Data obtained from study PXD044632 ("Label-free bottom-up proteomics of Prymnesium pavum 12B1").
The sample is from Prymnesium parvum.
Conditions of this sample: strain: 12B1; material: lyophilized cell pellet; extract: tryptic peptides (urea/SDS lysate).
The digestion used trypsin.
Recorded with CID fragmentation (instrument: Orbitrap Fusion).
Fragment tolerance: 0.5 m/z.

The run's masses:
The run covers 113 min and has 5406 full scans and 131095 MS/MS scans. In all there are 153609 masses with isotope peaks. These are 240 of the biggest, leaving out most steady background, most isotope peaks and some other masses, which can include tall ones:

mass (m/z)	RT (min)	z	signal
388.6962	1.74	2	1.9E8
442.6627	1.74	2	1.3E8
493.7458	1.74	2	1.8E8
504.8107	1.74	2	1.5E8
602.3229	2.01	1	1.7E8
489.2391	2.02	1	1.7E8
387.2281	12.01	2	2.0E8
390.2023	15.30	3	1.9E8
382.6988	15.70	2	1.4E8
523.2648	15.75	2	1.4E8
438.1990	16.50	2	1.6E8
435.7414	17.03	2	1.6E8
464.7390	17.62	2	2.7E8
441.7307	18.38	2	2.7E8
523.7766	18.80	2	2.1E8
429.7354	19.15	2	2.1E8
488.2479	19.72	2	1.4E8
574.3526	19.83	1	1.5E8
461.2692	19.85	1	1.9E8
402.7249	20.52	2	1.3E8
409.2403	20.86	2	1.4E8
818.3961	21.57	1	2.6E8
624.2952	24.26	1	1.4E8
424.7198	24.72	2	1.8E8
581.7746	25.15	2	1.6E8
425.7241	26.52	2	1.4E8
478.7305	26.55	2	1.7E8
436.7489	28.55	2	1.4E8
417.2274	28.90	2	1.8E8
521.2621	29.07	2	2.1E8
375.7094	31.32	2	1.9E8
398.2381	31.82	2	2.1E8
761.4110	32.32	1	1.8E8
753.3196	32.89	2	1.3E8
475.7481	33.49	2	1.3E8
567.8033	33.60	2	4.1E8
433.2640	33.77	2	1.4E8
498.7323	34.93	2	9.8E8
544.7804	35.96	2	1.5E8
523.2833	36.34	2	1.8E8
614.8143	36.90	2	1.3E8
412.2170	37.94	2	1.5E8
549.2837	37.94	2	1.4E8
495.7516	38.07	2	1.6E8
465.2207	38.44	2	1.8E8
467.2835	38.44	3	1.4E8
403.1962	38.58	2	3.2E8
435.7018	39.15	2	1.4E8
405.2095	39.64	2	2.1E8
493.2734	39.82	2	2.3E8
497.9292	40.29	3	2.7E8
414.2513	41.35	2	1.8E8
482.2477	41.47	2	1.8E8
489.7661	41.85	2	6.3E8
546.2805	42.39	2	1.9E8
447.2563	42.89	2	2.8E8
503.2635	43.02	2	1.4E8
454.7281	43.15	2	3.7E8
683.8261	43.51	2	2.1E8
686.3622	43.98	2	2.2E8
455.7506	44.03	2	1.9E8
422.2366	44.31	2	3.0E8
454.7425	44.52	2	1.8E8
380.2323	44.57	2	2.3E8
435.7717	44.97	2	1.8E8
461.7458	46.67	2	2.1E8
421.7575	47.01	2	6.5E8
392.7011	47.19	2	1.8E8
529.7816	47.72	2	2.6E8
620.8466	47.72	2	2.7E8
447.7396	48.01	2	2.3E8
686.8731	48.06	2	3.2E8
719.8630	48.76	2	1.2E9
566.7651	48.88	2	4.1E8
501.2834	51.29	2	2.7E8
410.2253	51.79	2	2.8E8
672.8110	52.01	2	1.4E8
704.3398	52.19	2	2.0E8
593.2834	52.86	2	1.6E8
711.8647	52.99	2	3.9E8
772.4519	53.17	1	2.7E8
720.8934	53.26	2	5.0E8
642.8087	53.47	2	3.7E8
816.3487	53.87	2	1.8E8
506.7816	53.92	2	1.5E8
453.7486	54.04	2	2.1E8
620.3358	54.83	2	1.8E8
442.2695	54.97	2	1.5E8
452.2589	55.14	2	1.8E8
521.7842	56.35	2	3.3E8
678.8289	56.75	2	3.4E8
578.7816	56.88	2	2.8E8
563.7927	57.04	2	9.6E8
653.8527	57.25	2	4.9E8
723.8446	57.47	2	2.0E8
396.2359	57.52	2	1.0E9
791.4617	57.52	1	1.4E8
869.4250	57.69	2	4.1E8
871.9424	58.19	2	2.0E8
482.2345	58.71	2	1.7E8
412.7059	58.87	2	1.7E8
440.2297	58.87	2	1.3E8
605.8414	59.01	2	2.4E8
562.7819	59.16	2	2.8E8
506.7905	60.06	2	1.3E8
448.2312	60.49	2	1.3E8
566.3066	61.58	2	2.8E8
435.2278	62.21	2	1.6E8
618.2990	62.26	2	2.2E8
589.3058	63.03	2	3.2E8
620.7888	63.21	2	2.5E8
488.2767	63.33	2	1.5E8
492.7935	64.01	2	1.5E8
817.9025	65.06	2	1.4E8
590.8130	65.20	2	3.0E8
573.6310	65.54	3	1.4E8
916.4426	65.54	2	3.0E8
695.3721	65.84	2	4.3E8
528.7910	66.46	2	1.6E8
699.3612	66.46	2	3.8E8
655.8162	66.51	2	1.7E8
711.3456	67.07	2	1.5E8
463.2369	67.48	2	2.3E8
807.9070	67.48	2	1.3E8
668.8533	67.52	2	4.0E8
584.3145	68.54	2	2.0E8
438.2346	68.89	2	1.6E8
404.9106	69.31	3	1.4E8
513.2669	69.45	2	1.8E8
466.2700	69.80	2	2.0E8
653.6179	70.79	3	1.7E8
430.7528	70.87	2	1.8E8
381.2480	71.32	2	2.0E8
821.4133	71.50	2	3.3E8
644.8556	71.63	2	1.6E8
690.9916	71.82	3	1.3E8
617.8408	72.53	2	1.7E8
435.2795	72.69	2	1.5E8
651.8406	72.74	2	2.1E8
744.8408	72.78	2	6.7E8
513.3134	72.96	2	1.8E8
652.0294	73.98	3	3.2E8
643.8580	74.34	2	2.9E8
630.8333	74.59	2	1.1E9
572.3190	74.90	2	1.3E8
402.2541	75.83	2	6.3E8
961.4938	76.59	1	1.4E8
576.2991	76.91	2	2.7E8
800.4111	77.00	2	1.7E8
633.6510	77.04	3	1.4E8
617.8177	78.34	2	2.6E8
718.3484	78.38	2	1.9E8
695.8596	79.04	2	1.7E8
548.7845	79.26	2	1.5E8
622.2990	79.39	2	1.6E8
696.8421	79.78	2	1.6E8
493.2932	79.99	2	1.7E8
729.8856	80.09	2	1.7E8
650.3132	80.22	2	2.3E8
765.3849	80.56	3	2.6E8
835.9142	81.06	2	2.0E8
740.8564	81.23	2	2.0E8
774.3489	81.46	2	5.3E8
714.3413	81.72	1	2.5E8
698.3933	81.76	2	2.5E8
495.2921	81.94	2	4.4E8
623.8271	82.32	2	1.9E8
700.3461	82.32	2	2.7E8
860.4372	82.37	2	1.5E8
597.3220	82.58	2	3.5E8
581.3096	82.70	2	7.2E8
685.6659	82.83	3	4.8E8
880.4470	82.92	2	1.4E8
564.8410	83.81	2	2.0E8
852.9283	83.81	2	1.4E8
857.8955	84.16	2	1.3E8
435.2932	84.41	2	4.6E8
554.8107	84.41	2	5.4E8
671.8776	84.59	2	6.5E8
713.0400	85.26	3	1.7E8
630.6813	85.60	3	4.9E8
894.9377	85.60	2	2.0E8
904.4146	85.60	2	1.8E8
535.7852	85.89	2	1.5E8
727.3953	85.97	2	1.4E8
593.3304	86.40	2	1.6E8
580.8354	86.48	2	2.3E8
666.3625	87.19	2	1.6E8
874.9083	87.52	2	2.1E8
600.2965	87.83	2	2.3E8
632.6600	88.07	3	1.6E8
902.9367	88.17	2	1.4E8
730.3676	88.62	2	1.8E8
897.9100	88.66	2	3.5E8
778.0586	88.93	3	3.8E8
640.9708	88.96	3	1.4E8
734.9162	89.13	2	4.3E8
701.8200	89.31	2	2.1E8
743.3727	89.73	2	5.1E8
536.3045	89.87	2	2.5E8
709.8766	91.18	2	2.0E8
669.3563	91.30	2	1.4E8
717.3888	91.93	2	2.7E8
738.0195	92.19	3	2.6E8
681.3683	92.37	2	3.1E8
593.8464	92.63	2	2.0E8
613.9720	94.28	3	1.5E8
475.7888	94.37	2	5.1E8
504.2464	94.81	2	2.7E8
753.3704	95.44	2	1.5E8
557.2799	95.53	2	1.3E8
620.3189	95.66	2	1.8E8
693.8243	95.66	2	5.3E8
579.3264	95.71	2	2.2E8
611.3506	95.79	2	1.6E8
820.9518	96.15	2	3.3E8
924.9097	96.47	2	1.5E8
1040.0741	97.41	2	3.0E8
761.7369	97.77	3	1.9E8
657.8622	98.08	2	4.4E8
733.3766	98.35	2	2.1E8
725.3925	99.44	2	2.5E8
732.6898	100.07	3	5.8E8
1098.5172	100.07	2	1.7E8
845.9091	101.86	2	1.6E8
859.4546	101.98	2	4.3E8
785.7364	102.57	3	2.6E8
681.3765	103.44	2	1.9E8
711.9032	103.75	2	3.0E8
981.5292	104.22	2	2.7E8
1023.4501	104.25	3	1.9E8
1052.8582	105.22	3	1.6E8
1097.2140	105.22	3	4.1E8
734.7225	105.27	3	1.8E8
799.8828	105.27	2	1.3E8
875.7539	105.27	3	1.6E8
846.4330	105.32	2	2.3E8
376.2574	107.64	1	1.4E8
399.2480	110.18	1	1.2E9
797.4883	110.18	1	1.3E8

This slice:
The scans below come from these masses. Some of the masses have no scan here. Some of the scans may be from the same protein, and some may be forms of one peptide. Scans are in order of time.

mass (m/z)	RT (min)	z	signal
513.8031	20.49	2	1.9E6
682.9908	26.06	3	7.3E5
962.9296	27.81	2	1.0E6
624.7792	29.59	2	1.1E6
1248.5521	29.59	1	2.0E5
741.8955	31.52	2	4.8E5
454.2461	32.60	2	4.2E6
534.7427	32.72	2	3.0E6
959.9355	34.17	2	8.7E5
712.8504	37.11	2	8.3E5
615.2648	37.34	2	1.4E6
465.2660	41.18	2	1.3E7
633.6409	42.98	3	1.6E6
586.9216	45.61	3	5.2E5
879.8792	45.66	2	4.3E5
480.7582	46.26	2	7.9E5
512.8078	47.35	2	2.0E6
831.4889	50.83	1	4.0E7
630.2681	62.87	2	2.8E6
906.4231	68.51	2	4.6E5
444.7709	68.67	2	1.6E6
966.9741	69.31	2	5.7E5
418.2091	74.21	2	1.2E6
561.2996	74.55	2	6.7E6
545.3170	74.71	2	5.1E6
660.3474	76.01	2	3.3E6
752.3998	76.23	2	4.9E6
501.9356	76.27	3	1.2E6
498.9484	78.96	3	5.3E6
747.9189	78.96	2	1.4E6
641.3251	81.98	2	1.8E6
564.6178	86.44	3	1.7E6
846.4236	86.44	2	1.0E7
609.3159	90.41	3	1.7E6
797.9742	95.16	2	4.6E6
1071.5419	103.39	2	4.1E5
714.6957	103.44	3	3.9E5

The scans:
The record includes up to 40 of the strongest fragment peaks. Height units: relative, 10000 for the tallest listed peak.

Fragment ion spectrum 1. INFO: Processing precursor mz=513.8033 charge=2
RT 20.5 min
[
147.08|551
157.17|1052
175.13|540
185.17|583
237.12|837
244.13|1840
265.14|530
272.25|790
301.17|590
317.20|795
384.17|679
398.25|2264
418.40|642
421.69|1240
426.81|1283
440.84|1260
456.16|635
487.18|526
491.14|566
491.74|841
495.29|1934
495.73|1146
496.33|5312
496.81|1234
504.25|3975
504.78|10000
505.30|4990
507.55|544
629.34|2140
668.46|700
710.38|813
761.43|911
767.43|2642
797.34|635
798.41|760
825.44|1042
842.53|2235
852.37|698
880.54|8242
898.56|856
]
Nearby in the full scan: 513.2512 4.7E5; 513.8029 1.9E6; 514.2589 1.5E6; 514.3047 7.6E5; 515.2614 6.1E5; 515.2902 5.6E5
Leading candidate: ALGRPTNGLK (0.99)
Protein: Amine oxidase (PDS, A0A2H4YKL1)
What each peak is: 147.08 = y1 | 157.17 = a2 | 185.17 = b2 | 317.20 = y3 | 398.25 = b4 | 421.69 = y8²⁺ | 440.84 = b9²⁺ | 495.29 = b5 | 504.78 = precursor-H2O²⁺ | 629.34 = y6 | 710.38 = b7 | 767.43 = b8 | 825.44 = y8-NH3 | 842.53 = y8 | 880.54 = b9

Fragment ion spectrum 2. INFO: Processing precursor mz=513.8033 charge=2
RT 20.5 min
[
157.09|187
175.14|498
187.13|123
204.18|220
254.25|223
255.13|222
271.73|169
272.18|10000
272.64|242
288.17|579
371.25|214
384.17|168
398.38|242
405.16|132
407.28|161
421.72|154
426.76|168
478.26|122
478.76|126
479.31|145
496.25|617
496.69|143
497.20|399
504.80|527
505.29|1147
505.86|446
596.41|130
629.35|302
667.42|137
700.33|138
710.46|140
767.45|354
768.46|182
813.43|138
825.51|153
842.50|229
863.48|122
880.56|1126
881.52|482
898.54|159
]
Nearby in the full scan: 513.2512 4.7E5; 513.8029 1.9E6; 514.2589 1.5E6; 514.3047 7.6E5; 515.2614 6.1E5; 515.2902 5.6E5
Same precursor as scan 1 and at about the same time. Recurring here: that scan's b4, b7, b9, y6 and y8.
Leading candidate: ALGRPTNGLK (0.99)
Protein: Amine oxidase (PDS, A0A2H4YKL1)
What each peak is: 398.38 = b4 | 504.80 = precursor-H2O²⁺ | 596.41 = b6 | 629.35 = y6 | 710.46 = b7 | 842.50 = y8 | 880.56 = b9 | 881.52 = b9 M+1

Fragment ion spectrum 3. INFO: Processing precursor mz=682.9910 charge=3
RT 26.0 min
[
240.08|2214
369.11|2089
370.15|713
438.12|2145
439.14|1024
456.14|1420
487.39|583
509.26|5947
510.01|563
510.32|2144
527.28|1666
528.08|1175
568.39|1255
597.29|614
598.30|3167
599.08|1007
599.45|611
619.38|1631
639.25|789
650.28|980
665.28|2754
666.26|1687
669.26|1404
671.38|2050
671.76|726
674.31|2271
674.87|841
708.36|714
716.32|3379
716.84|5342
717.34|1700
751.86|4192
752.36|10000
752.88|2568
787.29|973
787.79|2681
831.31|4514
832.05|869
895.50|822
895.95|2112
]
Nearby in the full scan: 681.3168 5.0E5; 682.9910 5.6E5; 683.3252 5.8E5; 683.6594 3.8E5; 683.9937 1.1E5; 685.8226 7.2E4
Leading candidate: EQESAAASNSVNVNANADKK (0.90)
Protein: Uncharacterized protein (AB1Y20_007970, A0AB34IV91)
What each peak is: 240.08 = b2-H2O | 369.11 = b3-H2O | 456.14 = b4-H2O | 487.39 = y9²⁺ | 527.28 = b5-H2O | 597.29 = y18³⁺ | 598.30 = b6-H2O | 669.26 = b7-H2O | 671.76 = y13-H2O²⁺ | 716.84 = y14²⁺ | 752.36 = y15²⁺ | 787.79 = y16²⁺ | 831.31 = y17²⁺ | 895.50 = y18²⁺

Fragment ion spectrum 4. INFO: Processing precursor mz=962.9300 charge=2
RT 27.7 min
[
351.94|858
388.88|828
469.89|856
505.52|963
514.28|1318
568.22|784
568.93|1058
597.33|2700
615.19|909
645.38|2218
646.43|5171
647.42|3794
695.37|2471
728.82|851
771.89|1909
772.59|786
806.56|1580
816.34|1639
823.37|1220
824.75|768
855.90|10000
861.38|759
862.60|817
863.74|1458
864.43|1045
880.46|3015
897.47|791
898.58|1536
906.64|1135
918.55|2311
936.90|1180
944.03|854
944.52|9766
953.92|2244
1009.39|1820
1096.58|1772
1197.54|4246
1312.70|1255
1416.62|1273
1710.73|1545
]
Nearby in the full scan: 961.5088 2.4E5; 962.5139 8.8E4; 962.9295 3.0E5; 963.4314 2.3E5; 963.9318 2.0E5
Leading candidate: (+42.01)-ATPATEDTSEGKADSSTSK (0.99)
Protein: MPN domain-containing protein (AB1Y20_014962, A0AB34JZB1)
What each peak is: 505.52 = y10²⁺ | 695.37 = y7 | 771.89 = y15²⁺ | 823.37 = y8 | 855.90 = y17²⁺ | 880.46 = y9 | 897.47 = y18-H2O²⁺ | 906.64 = y18²⁺ | 953.92 = precursor-H2O²⁺ | 1009.39 = y10 | 1096.58 = y11 | 1197.54 = y12 | 1312.70 = y13 | 1416.62 = b14 | 1710.73 = y17

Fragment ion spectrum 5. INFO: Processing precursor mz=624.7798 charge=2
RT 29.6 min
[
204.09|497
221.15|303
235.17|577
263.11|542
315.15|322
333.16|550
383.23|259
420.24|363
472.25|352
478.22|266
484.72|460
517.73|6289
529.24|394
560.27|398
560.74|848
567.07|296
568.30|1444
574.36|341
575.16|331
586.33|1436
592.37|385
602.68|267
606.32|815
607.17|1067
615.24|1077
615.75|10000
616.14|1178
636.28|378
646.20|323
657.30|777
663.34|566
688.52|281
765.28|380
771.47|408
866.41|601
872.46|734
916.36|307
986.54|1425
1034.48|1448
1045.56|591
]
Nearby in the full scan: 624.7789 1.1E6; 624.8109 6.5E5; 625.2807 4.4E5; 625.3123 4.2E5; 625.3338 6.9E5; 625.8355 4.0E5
Against scan 4, this peptide measures about 676.30 Da lighter. Shifted by that mass: that scan's y9 to 204.09 (y2 here), y10 to 333.16 (y3 here), y11 to 420.24 (y4 here), y13 to 636.28 (y6 here), y17 to 1034.48 (y10 here).
Leading candidate: (+42.01)-ATPATEDTSEGK (0.99)
Protein: MPN domain-containing protein (AB1Y20_014962, A0AB34JZB1)
What each peak is: 204.09 = y2 | 315.15 = y3-H2O | 333.16 = y3 | 383.23 = b4 | 420.24 = y4 | 517.73 = y10²⁺ | 568.30 = y11²⁺ | 615.75 = precursor-H2O²⁺ | 636.28 = y6 | 765.28 = y7 | 866.41 = y8 | 916.36 = b9 | 1034.48 = y10 | 1045.56 = b10

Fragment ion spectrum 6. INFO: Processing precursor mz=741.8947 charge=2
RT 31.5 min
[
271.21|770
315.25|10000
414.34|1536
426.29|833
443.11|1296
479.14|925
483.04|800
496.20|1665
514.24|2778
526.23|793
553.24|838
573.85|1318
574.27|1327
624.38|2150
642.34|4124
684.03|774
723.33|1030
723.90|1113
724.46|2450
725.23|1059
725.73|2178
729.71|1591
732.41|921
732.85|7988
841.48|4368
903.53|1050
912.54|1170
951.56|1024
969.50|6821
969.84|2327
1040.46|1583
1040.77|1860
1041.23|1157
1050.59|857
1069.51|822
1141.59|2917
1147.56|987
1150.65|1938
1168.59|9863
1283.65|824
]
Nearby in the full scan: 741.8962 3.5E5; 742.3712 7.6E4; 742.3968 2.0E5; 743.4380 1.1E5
Leading candidate: AQAATAGATPGTAVPAK (0.99)
Protein: PPM-type phosphatase domain-containing protein (AB1Y20_021369, A0AB34JIH8)
What each peak is: 271.21 = b3 | 315.25 = y3 | 414.34 = y4 | 426.29 = b5-NH3 | 443.11 = b5 | 496.20 = b6-H2O | 514.24 = b6 | 553.24 = b7-H2O | 624.38 = b8-H2O | 642.34 = b8 | 723.33 = y8-NH3 | 732.85 = precursor-H2O²⁺ | 841.48 = y9 | 912.54 = y10 | 951.56 = y11-H2O | 969.50 = y11 | 1040.46 = y12 | 1069.51 = b13 | 1141.59 = y13 | 1150.65 = b14-H2O | 1168.59 = b14 | 1283.65 = y15

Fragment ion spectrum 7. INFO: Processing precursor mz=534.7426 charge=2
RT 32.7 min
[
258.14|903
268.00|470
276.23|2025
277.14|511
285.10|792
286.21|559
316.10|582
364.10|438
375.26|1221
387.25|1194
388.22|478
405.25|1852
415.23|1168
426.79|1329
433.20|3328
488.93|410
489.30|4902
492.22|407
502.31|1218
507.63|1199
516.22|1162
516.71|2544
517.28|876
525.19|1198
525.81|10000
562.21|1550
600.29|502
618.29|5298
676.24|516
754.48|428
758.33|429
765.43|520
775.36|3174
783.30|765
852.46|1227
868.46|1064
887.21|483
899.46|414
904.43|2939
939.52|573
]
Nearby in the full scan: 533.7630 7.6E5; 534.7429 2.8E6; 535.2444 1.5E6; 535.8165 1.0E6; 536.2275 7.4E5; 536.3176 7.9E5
Leading candidate: ESSFENVEK (0.99)
Protein: Uncharacterized protein (AB1Y20_007970, A0AB34IV91)
What each peak is: 258.14 = y2-H2O | 276.23 = y2 | 375.26 = y3 | 426.79 = y7²⁺ | 433.20 = b4-H2O | 489.30 = y4 | 525.81 = precursor-H2O²⁺ | 562.21 = b5-H2O | 600.29 = y5-H2O | 618.29 = y5 | 676.24 = b6-H2O | 765.43 = y6 | 775.36 = b7-H2O | 852.46 = y7 | 904.43 = b8-H2O | 939.52 = y8

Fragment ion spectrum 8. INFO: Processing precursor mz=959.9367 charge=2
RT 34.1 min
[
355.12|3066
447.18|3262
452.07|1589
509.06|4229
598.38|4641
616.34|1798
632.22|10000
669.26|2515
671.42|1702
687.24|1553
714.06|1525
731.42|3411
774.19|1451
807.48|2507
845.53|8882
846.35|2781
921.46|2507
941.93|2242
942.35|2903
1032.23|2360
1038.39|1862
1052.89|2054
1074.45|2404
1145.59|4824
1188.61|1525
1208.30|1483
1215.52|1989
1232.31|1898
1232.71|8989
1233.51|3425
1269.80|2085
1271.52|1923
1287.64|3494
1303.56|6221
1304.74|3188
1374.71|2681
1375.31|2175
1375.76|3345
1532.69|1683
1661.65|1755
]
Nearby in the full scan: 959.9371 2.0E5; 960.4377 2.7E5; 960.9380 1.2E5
Leading candidate: EQESAAASNSVNVNANADK (0.99)
Protein: Uncharacterized protein (AB1Y20_007970, A0AB34IV91)
What each peak is: 447.18 = y4 | 598.38 = b6-H2O | 616.34 = b6 | 632.22 = y6 | 669.26 = b7-H2O | 687.24 = b7 | 731.42 = y7 | 774.19 = b8 | 845.53 = y8 | 846.35 = y8 M+1 | 1074.45 = b11 | 1145.59 = y11 | 1188.61 = b12 | 1215.52 = y12-NH3 | 1232.71 = y12 | 1233.51 = y12 M+1 | 1269.80 = b13-H2O | 1287.64 = b13 | 1303.56 = y13 | 1304.74 = y13 M+1 | 1374.71 = y14 | 1532.69 = y16 | 1661.65 = y17

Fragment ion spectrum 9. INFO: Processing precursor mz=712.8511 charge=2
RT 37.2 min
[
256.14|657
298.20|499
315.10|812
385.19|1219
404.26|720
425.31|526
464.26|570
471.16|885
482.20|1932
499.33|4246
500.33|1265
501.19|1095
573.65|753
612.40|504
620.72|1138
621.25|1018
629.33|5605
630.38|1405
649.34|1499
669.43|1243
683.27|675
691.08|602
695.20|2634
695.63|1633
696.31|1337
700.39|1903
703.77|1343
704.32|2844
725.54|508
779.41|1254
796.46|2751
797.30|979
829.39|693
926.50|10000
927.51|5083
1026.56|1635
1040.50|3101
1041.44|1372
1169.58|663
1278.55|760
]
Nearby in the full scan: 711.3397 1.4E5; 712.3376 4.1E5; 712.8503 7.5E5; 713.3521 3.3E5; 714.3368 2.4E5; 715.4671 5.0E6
Leading candidate: ALAENPEAPQDAAK (0.99)
Protein: PPM-type phosphatase domain-containing protein (AB1Y20_021369, A0AB34JIH8)
What each peak is: 256.14 = b3 | 385.19 = b4 | 404.26 = y4 | 482.20 = b5-NH3 | 499.33 = b5 | 500.33 = b5 M+1 | 620.72 = y12²⁺ | 629.33 = y6 | 630.38 = y6 M+1 | 683.27 = y7-NH3 | 700.39 = y7 | 703.77 = precursor-H2O²⁺ | 725.54 = b7 | 779.41 = b8-NH3 | 796.46 = b8 | 797.30 = b8 M+1 | 829.39 = y8 | 926.50 = y9 | 927.51 = y9 M+1 | 1040.50 = y10 | 1041.44 = y10 M+1 | 1169.58 = y11 | 1278.55 = b13

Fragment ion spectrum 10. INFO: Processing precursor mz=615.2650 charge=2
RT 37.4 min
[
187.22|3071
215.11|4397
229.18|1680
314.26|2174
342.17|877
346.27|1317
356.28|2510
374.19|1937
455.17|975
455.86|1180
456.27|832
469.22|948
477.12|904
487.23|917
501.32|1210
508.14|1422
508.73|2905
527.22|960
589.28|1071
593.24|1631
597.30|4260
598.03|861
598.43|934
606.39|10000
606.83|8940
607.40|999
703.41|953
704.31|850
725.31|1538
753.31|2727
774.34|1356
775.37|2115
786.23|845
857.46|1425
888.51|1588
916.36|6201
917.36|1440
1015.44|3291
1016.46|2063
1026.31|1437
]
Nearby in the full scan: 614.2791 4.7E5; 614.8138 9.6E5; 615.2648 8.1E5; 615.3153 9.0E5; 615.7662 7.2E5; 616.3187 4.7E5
Leading candidate: TLVYC(+57.02)GC(+57.02)GDGK (0.99)
Protein: Uncharacterized protein (AB1Y20_008400, A0AB34IT06)
What each peak is: 187.22 = a2 | 215.11 = b2 | 314.26 = b3 | 508.14 = y9²⁺ | 593.24 = y6 | 606.39 = precursor-H2O²⁺ | 753.31 = y7 | 916.36 = y8 | 917.36 = y8 M+1 | 1015.44 = y9 | 1016.46 = y9 M+1 | 1026.31 = b9

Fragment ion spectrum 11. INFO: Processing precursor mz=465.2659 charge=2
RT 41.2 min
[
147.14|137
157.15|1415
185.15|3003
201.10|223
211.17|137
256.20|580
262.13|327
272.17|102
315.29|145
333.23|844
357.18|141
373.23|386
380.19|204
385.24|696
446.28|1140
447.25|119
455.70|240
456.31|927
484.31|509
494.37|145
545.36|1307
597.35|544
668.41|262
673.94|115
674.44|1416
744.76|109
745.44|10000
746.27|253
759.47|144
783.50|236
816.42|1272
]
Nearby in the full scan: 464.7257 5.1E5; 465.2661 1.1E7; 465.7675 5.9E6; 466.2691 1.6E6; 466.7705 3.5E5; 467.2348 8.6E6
Leading candidate: LAAEVIADK (0.99)
Protein: Amine oxidase (PDS, A0A2H4YKL1)
What each peak is: 147.14 = y1 | 157.15 = a2 | 185.15 = b2 | 256.20 = b3 | 262.13 = y2 | 333.23 = y3 | 373.23 = y7²⁺ | 385.24 = b4 | 446.28 = y4 | 447.25 = y4 M+1 | 484.31 = b5 | 545.36 = y5 | 597.35 = b6 | 668.41 = b7 | 674.44 = y6 | 745.44 = y7 | 746.27 = y7 M+1 | 783.50 = b8 | 816.42 = y8

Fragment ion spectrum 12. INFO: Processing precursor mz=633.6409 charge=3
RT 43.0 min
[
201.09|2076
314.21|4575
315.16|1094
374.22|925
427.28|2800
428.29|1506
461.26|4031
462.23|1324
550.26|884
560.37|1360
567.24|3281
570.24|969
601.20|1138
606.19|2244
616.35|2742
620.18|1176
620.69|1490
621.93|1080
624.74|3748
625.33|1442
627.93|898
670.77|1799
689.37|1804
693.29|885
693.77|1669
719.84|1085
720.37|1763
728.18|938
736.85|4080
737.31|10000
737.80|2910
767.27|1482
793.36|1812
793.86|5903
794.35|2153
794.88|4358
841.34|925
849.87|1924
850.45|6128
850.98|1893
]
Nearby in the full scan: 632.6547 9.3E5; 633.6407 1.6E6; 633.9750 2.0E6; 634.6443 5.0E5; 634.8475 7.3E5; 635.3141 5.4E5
Leading candidate: AELLSQGSAHSEEVSQAR (0.99)
Protein: Uncharacterized protein (AB1Y20_008400, A0AB34IT06)
What each peak is: 201.09 = b2 | 314.21 = b3 | 374.22 = y3 | 427.28 = b4 | 461.26 = y4 | 462.23 = y4 M+1 | 560.37 = y5 | 567.24 = y16³⁺ | 625.33 = b6-NH3 | 627.93 = precursor-H2O³⁺ | 689.37 = y6 | 693.29 = y13²⁺ | 719.84 = b14²⁺ | 737.31 = y14²⁺ | 793.86 = y15²⁺ | 849.87 = y16²⁺

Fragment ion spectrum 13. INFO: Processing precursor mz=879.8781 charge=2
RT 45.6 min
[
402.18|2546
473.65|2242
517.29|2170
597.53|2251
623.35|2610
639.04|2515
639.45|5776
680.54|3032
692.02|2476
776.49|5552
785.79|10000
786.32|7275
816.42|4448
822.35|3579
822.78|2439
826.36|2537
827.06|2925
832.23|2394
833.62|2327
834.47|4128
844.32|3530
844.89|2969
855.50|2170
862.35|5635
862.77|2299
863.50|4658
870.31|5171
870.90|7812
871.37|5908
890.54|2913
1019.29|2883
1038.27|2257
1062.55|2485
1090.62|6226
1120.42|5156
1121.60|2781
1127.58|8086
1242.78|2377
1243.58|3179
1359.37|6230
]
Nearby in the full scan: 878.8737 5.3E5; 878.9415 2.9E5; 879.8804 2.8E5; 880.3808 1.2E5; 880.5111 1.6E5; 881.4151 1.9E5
Leading candidate: MGPGGPGDAGEGSGDGAEIK (0.90); or DSQADDGSKTDGYMIR (0.05)
Different peptides fit this precursor.
Protein: HTH myb-type domain-containing protein (AB1Y20_016908, A0AB34IDE8)
What each peak is for the first candidate: 517.29 = y5 | 680.54 = y15²⁺ | 776.49 = y8 | 785.79 = y18²⁺ | 833.62 = y9 | 870.90 = precursor-H2O²⁺ | 1019.29 = y11 | 1090.62 = y12 | 1127.58 = b14 | 1242.78 = b15 | 1359.37 = y15

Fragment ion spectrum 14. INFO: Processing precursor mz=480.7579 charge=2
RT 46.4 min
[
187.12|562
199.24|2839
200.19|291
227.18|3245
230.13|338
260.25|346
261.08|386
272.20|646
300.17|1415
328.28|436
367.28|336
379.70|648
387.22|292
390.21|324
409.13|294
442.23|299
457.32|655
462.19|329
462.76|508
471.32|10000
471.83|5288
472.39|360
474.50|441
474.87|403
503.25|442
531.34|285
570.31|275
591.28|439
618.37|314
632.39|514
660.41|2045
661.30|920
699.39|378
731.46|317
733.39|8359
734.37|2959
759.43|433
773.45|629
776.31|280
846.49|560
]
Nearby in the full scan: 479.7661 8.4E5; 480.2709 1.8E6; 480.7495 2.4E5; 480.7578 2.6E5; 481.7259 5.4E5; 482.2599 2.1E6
Leading candidate: NLDGGIFPK (0.95)
Protein: Major facilitator superfamily (MFS) profile domain-containing protein (AB1Y20_014601, A0AB34ICR9)
What each peak is: 227.18 = y2-NH3 | 367.28 = y7²⁺ | 457.32 = b5 | 471.32 = precursor-H2O²⁺ | 570.31 = b6 | 618.37 = y6 | 699.39 = b7-H2O | 733.39 = y7 | 734.37 = y7 M+1 | 846.49 = y8

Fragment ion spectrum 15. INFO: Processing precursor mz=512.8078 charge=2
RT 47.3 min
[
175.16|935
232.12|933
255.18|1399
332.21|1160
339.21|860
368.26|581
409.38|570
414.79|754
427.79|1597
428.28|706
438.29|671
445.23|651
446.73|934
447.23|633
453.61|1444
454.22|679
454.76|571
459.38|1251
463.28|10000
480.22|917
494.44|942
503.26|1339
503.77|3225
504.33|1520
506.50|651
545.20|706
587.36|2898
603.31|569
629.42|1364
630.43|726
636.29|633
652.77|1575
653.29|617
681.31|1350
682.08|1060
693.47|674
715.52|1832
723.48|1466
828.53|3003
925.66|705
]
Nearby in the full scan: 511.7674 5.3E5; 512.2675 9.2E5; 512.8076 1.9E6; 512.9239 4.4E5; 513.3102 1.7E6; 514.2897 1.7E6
Leading candidate: VPLQAAIGQK (0.99)
Protein: Translation factor GUF1 homolog, mitochondrial (AB1Y20_017696, A0AB34JQ63)
What each peak is: 332.21 = y3 | 414.79 = y8²⁺ | 428.28 = y4-NH3 | 438.29 = b4 | 445.23 = y4 | 463.28 = y9²⁺ | 503.77 = precursor-H2O²⁺ | 587.36 = y6 | 693.47 = b7 | 715.52 = y7 | 828.53 = y8 | 925.66 = y9

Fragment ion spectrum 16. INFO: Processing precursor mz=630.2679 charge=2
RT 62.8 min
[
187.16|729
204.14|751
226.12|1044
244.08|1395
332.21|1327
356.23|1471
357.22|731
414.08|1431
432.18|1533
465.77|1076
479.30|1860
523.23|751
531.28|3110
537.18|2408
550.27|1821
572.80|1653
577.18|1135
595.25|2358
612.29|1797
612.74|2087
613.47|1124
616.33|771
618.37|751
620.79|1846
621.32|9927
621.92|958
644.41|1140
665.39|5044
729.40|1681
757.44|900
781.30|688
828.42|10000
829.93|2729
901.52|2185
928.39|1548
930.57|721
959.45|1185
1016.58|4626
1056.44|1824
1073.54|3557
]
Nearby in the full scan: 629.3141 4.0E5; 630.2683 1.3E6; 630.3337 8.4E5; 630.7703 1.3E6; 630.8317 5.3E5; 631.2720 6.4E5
Leading candidate: GEGGMYDAFQGK (0.99)
Protein: NADPH-dependent FMN reductase-like domain-containing protein (AB1Y20_005641, A0AB34J3X6)
What each peak is: 204.14 = y2 | 226.12 = b3-H2O | 244.08 = b3 | 332.21 = y3 | 414.08 = b5-H2O | 432.18 = b5 | 479.30 = y4 | 537.18 = y10²⁺ | 550.27 = y5 | 577.18 = b6-H2O | 595.25 = b6 | 621.32 = precursor-H2O²⁺ | 665.39 = y6 | 781.30 = b8 | 828.42 = y7 | 928.39 = b9 | 959.45 = y8 | 1016.58 = y9 | 1056.44 = b10 | 1073.54 = y10

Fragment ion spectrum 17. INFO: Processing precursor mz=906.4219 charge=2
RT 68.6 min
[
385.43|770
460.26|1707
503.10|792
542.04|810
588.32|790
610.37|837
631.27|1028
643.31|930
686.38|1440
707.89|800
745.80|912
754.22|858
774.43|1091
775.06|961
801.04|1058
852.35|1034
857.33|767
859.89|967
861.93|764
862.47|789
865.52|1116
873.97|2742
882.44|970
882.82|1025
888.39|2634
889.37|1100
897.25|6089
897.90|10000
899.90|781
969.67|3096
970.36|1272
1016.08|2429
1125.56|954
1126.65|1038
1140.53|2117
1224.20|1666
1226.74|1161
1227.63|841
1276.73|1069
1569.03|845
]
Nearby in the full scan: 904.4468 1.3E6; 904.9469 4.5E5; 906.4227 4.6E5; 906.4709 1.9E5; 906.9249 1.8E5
Leading candidate: no reliable match

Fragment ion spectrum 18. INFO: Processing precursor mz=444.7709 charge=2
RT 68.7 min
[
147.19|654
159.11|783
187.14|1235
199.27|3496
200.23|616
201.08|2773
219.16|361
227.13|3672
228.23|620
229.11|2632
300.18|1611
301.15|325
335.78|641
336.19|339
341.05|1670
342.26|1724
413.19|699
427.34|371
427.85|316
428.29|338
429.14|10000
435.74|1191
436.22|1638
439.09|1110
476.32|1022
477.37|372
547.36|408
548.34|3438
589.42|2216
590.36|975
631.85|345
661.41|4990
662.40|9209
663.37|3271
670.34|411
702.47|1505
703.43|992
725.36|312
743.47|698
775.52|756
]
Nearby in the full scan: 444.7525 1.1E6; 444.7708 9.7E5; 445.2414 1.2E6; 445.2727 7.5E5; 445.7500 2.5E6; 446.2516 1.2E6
Leading candidate: no peptide assigned

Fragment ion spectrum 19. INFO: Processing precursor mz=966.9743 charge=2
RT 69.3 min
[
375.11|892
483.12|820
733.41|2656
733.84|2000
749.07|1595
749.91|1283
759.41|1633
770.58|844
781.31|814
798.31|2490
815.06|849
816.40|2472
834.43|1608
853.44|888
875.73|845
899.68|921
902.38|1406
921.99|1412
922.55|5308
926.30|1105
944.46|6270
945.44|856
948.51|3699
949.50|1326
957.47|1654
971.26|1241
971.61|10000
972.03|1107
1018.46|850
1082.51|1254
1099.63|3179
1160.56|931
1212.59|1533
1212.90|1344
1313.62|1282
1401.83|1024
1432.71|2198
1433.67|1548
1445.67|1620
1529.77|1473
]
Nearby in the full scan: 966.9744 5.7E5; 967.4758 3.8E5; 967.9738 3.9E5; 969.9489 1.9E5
Leading candidate: SSGATDTTLQPDSLAINGGK (0.90)
Protein: Uncharacterized protein (AB1Y20_008400, A0AB34IT06)
What each peak is: 375.11 = y4 | 759.41 = y8 | 816.40 = b9-H2O | 834.43 = b9 | 944.46 = b10-H2O | 971.61 = y10 | 1082.51 = y11-NH3 | 1099.63 = y11 | 1212.59 = y12 | 1313.62 = y13 | 1445.67 = b15 | 1529.77 = y15

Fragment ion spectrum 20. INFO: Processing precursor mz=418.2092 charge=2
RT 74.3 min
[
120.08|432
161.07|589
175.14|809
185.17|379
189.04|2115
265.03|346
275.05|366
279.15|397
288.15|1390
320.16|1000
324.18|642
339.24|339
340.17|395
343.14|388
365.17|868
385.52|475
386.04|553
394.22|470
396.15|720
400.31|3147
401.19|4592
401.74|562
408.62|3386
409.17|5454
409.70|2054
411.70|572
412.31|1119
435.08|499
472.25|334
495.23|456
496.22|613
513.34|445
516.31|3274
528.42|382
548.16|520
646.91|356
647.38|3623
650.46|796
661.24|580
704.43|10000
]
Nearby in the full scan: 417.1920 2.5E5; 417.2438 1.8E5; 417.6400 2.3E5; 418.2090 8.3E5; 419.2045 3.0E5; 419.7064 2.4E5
Leading candidate: MGMDLLR (0.99)
Protein: Amine oxidase (PDS, A0A2H4YKL1)
What each peak is: 161.07 = a2 | 175.14 = y1 | 189.04 = b2 | 288.15 = y2 | 320.16 = b3 | 324.18 = y5²⁺ | 401.19 = y3 | 409.17 = precursor-H2O²⁺ | 435.08 = b4 | 516.31 = y4 | 548.16 = b5 | 647.38 = y5 | 661.24 = b6 | 704.43 = y6

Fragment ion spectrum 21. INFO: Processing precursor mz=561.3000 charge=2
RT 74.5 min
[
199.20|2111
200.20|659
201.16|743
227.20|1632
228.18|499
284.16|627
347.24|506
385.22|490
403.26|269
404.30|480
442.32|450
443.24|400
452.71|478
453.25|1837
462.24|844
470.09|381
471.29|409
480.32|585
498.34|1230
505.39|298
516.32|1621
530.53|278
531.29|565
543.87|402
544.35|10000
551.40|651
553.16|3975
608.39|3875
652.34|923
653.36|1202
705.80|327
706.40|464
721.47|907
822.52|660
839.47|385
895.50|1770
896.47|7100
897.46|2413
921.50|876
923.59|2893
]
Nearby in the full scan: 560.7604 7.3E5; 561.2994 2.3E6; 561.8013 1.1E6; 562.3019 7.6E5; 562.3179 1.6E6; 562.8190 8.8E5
Leading candidate: LIGWYSTGPK (0.90)
Protein: MPN domain-containing protein (AB1Y20_014962, A0AB34JZB1)
What each peak is: 199.20 = a2 | 227.20 = b2 | 385.22 = y4-NH3 | 442.32 = a4 | 453.25 = b4-NH3 | 471.29 = y5-H2O | 553.16 = precursor-NH3²⁺ | 652.34 = y6 | 895.50 = y8

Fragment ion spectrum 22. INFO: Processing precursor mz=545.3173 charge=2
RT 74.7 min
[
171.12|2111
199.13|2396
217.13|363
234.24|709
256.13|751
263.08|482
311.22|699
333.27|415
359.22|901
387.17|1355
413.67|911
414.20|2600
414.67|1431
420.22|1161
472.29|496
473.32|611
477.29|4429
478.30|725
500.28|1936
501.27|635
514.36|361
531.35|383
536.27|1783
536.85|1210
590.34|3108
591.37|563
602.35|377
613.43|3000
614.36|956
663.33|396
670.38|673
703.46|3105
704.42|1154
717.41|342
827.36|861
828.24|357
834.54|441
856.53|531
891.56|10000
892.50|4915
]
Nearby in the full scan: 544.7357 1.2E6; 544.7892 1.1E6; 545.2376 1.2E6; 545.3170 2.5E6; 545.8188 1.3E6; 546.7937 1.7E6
Leading candidate: VVGMLLGSVSK (0.99)
Protein: MPN domain-containing protein (AB1Y20_014962, A0AB34JZB1)
What each peak is: 171.12 = a2 | 199.13 = b2 | 217.13 = y2-NH3 | 234.24 = y2 | 256.13 = b3 | 333.27 = y3 | 359.22 = a4 | 387.17 = b4 | 420.22 = y4 | 472.29 = a5 | 477.29 = y5 | 478.30 = y5 M+1 | 500.28 = b5 | 501.27 = b5 M+1 | 536.27 = precursor-H2O²⁺ | 590.34 = y6 | 591.37 = y6 M+1 | 613.43 = b6 | 614.36 = b6 M+1 | 670.38 = b7 | 703.46 = y7 | 704.42 = y7 M+1 | 834.54 = y8 | 856.53 = b9 | 891.56 = y9 | 892.50 = y9 M+1

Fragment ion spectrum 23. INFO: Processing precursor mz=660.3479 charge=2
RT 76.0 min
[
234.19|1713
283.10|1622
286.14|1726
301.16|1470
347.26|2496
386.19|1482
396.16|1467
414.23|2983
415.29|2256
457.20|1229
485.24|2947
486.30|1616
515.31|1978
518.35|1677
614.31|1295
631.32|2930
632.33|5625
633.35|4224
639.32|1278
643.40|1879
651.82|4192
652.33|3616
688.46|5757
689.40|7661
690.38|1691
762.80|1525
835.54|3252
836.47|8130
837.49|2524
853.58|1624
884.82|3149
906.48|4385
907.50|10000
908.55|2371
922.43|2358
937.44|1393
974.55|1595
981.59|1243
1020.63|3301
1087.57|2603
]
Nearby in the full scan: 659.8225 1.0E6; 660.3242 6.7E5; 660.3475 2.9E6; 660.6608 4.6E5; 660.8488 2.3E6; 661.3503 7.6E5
Leading candidate: GDGAIAFGGGAVLSK (0.99)
Protein: Amine oxidase (PDS, A0A2H4YKL1)
What each peak is: 234.19 = y2 | 283.10 = b4-H2O | 301.16 = b4 | 347.26 = y3 | 386.19 = a5 | 396.16 = b5-H2O | 414.23 = b5 | 457.20 = a6 | 485.24 = b6 | 614.31 = b7-H2O | 631.32 = y7 | 632.33 = b7 | 651.82 = precursor-H2O²⁺ | 652.33 = precursor-NH3²⁺ | 688.46 = y8 | 689.40 = b8 | 690.38 = b8 M+1 | 835.54 = y9 | 906.48 = y10

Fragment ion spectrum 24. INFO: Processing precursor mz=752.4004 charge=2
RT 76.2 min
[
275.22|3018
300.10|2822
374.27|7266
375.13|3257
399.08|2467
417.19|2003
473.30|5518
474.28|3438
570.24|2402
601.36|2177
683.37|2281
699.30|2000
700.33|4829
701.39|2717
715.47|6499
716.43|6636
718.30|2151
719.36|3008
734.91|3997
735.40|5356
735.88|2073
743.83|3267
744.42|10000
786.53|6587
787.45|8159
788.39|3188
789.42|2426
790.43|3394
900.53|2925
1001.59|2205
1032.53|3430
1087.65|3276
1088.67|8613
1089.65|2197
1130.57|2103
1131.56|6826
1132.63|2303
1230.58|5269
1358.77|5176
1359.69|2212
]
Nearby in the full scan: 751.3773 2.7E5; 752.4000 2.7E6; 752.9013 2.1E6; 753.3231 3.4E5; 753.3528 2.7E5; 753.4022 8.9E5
Leading candidate: DTTVSTLANQVVQK (0.99)
Protein: MPN domain-containing protein (AB1Y20_014962, A0AB34JZB1)
What each peak is: 275.22 = y2 | 300.10 = b3-H2O | 374.27 = y3 | 399.08 = b4-H2O | 417.19 = b4 | 473.30 = y4 | 601.36 = y5 | 715.47 = y6 | 718.30 = b7 | 786.53 = y7 | 1087.65 = y10 | 1130.57 = b11

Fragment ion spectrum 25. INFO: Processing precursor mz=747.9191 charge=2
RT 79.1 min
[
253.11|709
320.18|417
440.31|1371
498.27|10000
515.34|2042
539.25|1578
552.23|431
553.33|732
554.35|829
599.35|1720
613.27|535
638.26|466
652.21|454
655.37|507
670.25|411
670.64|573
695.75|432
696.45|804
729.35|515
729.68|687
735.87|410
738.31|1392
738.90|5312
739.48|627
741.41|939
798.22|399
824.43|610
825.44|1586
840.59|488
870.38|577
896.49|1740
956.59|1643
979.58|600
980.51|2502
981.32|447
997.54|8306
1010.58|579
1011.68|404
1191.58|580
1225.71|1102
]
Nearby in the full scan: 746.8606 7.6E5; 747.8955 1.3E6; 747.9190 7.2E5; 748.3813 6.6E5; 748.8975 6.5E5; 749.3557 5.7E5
Leading candidate: IRPGDLNVDQLVR (0.99)
Protein: MPN domain-containing protein (AB1Y20_014962, A0AB34JZB1)
What each peak is: 253.11 = b2-NH3 | 498.27 = y4-NH3 | 515.34 = y4 | 539.25 = b5 | 729.35 = y6 | 738.90 = precursor-H2O²⁺ | 825.44 = y7-H2O | 956.59 = y8 | 980.51 = b9 | 981.32 = b9 M+1 | 1225.71 = y11

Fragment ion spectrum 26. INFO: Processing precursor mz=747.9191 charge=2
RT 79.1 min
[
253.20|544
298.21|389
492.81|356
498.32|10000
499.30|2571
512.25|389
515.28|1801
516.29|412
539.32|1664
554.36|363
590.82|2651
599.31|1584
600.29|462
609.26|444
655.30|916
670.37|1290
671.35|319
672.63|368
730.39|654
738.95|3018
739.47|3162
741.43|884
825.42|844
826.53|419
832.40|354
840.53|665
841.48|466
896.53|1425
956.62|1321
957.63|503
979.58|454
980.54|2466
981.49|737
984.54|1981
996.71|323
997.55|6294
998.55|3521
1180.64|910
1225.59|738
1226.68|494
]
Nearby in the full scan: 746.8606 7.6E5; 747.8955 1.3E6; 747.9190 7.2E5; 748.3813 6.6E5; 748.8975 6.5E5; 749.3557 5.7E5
The same precursor as scan 25 and at about the same time. Recurring here: that scan's b5, b9, y4, y8 and y11.
Leading candidate: IRPGDLNVDQLVR (0.90)
Protein: MPN domain-containing protein (AB1Y20_014962, A0AB34JZB1)
What each peak is: 253.20 = b2-NH3 | 498.32 = y4-NH3 | 499.30 = y4-NH3 M+1 | 515.28 = y4 | 516.29 = y4 M+1 | 539.32 = b5 | 738.95 = precursor-H2O²⁺ | 825.42 = y7-H2O | 956.62 = y8 | 957.63 = y8 M+1 | 980.54 = b9 | 981.49 = b9 M+1 | 1225.59 = y11 | 1226.68 = y11 M+1

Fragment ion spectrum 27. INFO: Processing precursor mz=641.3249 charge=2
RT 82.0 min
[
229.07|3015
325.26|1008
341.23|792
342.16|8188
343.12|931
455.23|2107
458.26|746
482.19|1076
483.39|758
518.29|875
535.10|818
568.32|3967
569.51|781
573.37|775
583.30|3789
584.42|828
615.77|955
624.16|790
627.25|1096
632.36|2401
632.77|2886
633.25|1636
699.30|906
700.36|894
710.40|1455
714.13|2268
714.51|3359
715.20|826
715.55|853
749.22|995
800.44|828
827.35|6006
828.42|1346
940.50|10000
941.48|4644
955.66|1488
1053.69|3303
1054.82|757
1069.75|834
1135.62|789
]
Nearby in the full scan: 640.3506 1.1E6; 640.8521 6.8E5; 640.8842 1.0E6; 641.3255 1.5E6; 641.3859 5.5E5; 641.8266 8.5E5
Leading candidate: NNILLMTDGYK (0.95)
Protein: Nicotinamide phosphoribosyltransferase (AB1Y20_014084, A0AB34IIR9)
What each peak is: 229.07 = b2 | 325.26 = b3-NH3 | 342.16 = b3 | 455.23 = b4 | 482.19 = y4 | 518.29 = y9-H2O²⁺ | 568.32 = b5 | 569.51 = b5 M+1 | 583.30 = y5 | 632.36 = precursor-H2O²⁺ | 699.30 = b6 | 714.51 = y6 | 800.44 = b7 | 827.35 = y7 | 828.42 = y7 M+1 | 940.50 = y8 | 941.48 = y8 M+1 | 1053.69 = y9 | 1054.82 = y9 M+1 | 1135.62 = b10

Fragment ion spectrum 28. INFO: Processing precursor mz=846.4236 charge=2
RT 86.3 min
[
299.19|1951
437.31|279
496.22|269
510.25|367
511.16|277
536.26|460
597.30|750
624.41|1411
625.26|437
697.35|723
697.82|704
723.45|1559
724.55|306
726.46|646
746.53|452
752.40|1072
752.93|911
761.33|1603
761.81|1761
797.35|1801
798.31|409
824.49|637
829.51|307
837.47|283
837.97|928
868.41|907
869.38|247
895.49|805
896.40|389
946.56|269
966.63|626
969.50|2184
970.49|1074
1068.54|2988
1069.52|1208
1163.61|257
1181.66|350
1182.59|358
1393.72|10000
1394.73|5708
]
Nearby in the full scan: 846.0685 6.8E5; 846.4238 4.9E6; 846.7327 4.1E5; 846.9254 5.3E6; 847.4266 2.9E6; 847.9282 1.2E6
Leading candidate: AVQPDIVTAAESYEAK (0.99)
Protein: Amine oxidase (PDS, A0A2H4YKL1)
What each peak is: 299.19 = b3 | 510.25 = y4 | 597.30 = y5 | 624.41 = b6 | 625.26 = b6 M+1 | 697.35 = y13²⁺ | 723.45 = b7 | 724.55 = b7 M+1 | 726.46 = y6 | 752.40 = y14-H2O²⁺ | 761.81 = y14²⁺ | 797.35 = y7 | 798.31 = y7 M+1 | 824.49 = b8 | 837.47 = precursor-H2O²⁺ | 868.41 = y8 | 869.38 = y8 M+1 | 895.49 = b9 | 896.40 = b9 M+1 | 966.63 = b10 | 969.50 = y9 | 970.49 = y9 M+1 | 1068.54 = y10 | 1069.52 = y10 M+1 | 1163.61 = y11-H2O | 1181.66 = y11 | 1182.59 = b12 | 1393.72 = y13 | 1394.73 = y13 M+1

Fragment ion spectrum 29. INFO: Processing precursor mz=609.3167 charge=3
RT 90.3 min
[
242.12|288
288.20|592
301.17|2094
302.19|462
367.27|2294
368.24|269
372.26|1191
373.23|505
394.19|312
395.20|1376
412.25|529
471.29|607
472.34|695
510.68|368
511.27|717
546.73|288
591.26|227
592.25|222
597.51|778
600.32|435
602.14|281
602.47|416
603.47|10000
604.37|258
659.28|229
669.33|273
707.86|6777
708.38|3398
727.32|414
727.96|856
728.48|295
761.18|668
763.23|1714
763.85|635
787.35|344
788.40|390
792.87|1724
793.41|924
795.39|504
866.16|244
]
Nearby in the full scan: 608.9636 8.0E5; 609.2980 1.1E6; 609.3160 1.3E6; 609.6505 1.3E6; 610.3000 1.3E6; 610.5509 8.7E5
Leading candidate: QLGIPTEAYHAVEEIR (0.90)
Protein: MPN domain-containing protein (AB1Y20_014962, A0AB34JZB1)
What each peak is: 242.12 = b2 | 288.20 = y2 | 394.19 = b4-H2O | 395.20 = b4-NH3 | 412.25 = b4 | 591.26 = b11²⁺ | 603.47 = precursor-H2O³⁺ | 659.28 = y11²⁺ | 707.86 = y12²⁺ | 792.87 = y14²⁺

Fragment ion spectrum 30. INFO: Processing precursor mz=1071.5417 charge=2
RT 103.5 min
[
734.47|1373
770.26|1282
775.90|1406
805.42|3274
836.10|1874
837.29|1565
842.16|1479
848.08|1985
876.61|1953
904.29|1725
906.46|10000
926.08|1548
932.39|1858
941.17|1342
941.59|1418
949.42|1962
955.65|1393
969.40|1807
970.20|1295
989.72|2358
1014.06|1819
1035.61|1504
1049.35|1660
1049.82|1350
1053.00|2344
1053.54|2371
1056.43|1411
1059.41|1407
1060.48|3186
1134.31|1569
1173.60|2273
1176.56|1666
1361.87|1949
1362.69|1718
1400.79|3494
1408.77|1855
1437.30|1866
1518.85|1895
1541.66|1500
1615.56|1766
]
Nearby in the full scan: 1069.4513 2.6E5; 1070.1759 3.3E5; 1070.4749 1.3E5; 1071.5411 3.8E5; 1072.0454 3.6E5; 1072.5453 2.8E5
Leading candidate: AC(+57.02)VPVSQGGLLALAAADDAASGK (0.99)
Protein: Uncharacterized protein (AB1Y20_008400, A0AB34IT06)
What each peak is: 734.47 = y8 | 805.42 = y9 | 906.46 = y20²⁺ | 969.40 = b10 | 970.20 = b10 M+1 | 1060.48 = y12 | 1173.60 = y13 | 1400.79 = y16 | 1408.77 = b15

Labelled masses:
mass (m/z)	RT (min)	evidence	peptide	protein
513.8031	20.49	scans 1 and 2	ALGRPTNGLK	PDS
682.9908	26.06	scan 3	EQESAAASNSVNVNANADKK	Uncharacterized protein (A0AB34IV91)
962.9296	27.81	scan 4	(+42.01)-ATPATEDTSEGKADSSTSK	MPN domain-containing protein (A0AB34JZB1)
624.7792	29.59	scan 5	(+42.01)-ATPATEDTSEGK	MPN domain-containing protein (A0AB34JZB1)
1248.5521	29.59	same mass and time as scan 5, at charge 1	(+42.01)-ATPATEDTSEGK	MPN domain-containing protein (A0AB34JZB1)
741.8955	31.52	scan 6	AQAATAGATPGTAVPAK	PPM-type phosphatase domain-containing protein (A0AB34JIH8)
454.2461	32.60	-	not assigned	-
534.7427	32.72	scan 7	ESSFENVEK	Uncharacterized protein (A0AB34IV91)
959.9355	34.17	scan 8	EQESAAASNSVNVNANADK	Uncharacterized protein (A0AB34IV91)
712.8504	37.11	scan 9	ALAENPEAPQDAAK	PPM-type phosphatase domain-containing protein (A0AB34JIH8)
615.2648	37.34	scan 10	TLVYC(+57.02)GC(+57.02)GDGK	Uncharacterized protein (A0AB34IT06)
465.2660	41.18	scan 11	LAAEVIADK	PDS
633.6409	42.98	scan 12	AELLSQGSAHSEEVSQAR	Uncharacterized protein (A0AB34IT06)
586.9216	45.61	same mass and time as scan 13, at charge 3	MGPGGPGDAGEGSGDGAEIK	HTH myb-type domain-containing protein (A0AB34IDE8)
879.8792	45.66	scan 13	MGPGGPGDAGEGSGDGAEIK	HTH myb-type domain-containing protein (A0AB34IDE8)
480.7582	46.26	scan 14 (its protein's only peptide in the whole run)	NLDGGIFPK	Major facilitator superfamily (MFS) profile domain-containing protein (A0AB34ICR9) (rests on one peptide)
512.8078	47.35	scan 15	VPLQAAIGQK	Translation factor GUF1 homolog, mitochondrial (A0AB34JQ63)
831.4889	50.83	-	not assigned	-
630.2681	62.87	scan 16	GEGGMYDAFQGK	NADPH-dependent FMN reductase-like domain-containing protein (A0AB34J3X6)
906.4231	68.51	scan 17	not assigned	-
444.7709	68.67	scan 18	not assigned	-
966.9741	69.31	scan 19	SSGATDTTLQPDSLAINGGK	Uncharacterized protein (A0AB34IT06)
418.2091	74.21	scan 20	MGMDLLR	PDS
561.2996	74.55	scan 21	LIGWYSTGPK	MPN domain-containing protein (A0AB34JZB1)
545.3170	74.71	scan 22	VVGMLLGSVSK	MPN domain-containing protein (A0AB34JZB1)
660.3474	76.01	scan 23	GDGAIAFGGGAVLSK	PDS
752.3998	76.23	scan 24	DTTVSTLANQVVQK	MPN domain-containing protein (A0AB34JZB1)
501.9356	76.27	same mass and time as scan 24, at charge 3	DTTVSTLANQVVQK	MPN domain-containing protein (A0AB34JZB1)
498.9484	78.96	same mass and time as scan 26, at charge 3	IRPGDLNVDQLVR	MPN domain-containing protein (A0AB34JZB1)
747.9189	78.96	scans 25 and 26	IRPGDLNVDQLVR	MPN domain-containing protein (A0AB34JZB1)
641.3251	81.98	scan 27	NNILLMTDGYK	Nicotinamide phosphoribosyltransferase (A0AB34IIR9)
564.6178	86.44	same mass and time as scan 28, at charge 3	AVQPDIVTAAESYEAK	PDS
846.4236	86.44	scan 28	AVQPDIVTAAESYEAK	PDS
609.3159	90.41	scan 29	QLGIPTEAYHAVEEIR	MPN domain-containing protein (A0AB34JZB1)
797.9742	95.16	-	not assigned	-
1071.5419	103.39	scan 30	AC(+57.02)VPVSQGGLLALAAADDAASGK	Uncharacterized protein (A0AB34IT06)
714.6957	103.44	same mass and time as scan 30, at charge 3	AC(+57.02)VPVSQGGLLALAAADDAASGK	Uncharacterized protein (A0AB34IT06)

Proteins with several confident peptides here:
- Scans 1, 2, 11, 20, 23 and 28: 5 peptides of Amine oxidase (PDS, A0A2H4YKL1). These scans cover residues 533-567 and 574-595 of its 621 residues.
- Scans 3, 7 and 8: 3 peptides of Uncharacterized protein (AB1Y20_007970, A0AB34IV91). These scans cover residues 101-109 and 185-204 of its 210 residues.
- Scans 4, 5, 21, 22, 24, 25, 26 and 29: 7 peptides of MPN domain-containing protein (AB1Y20_014962, A0AB34JZB1). These scans cover residues 23-41, 73-83, 129-151, 168-183 and 218-231 of its 357 residues.
- Scans 6 and 9: 2 peptides of PPM-type phosphatase domain-containing protein (AB1Y20_021369, A0AB34JIH8). These scans cover residues 715-728 and 1133-1149 of its 1206 residues.
- Scans 10, 12, 19 and 30: 4 peptides of Uncharacterized protein (AB1Y20_008400, A0AB34IT06). These scans cover residues 259-292, 409-428 and 632-649 of its 675 residues.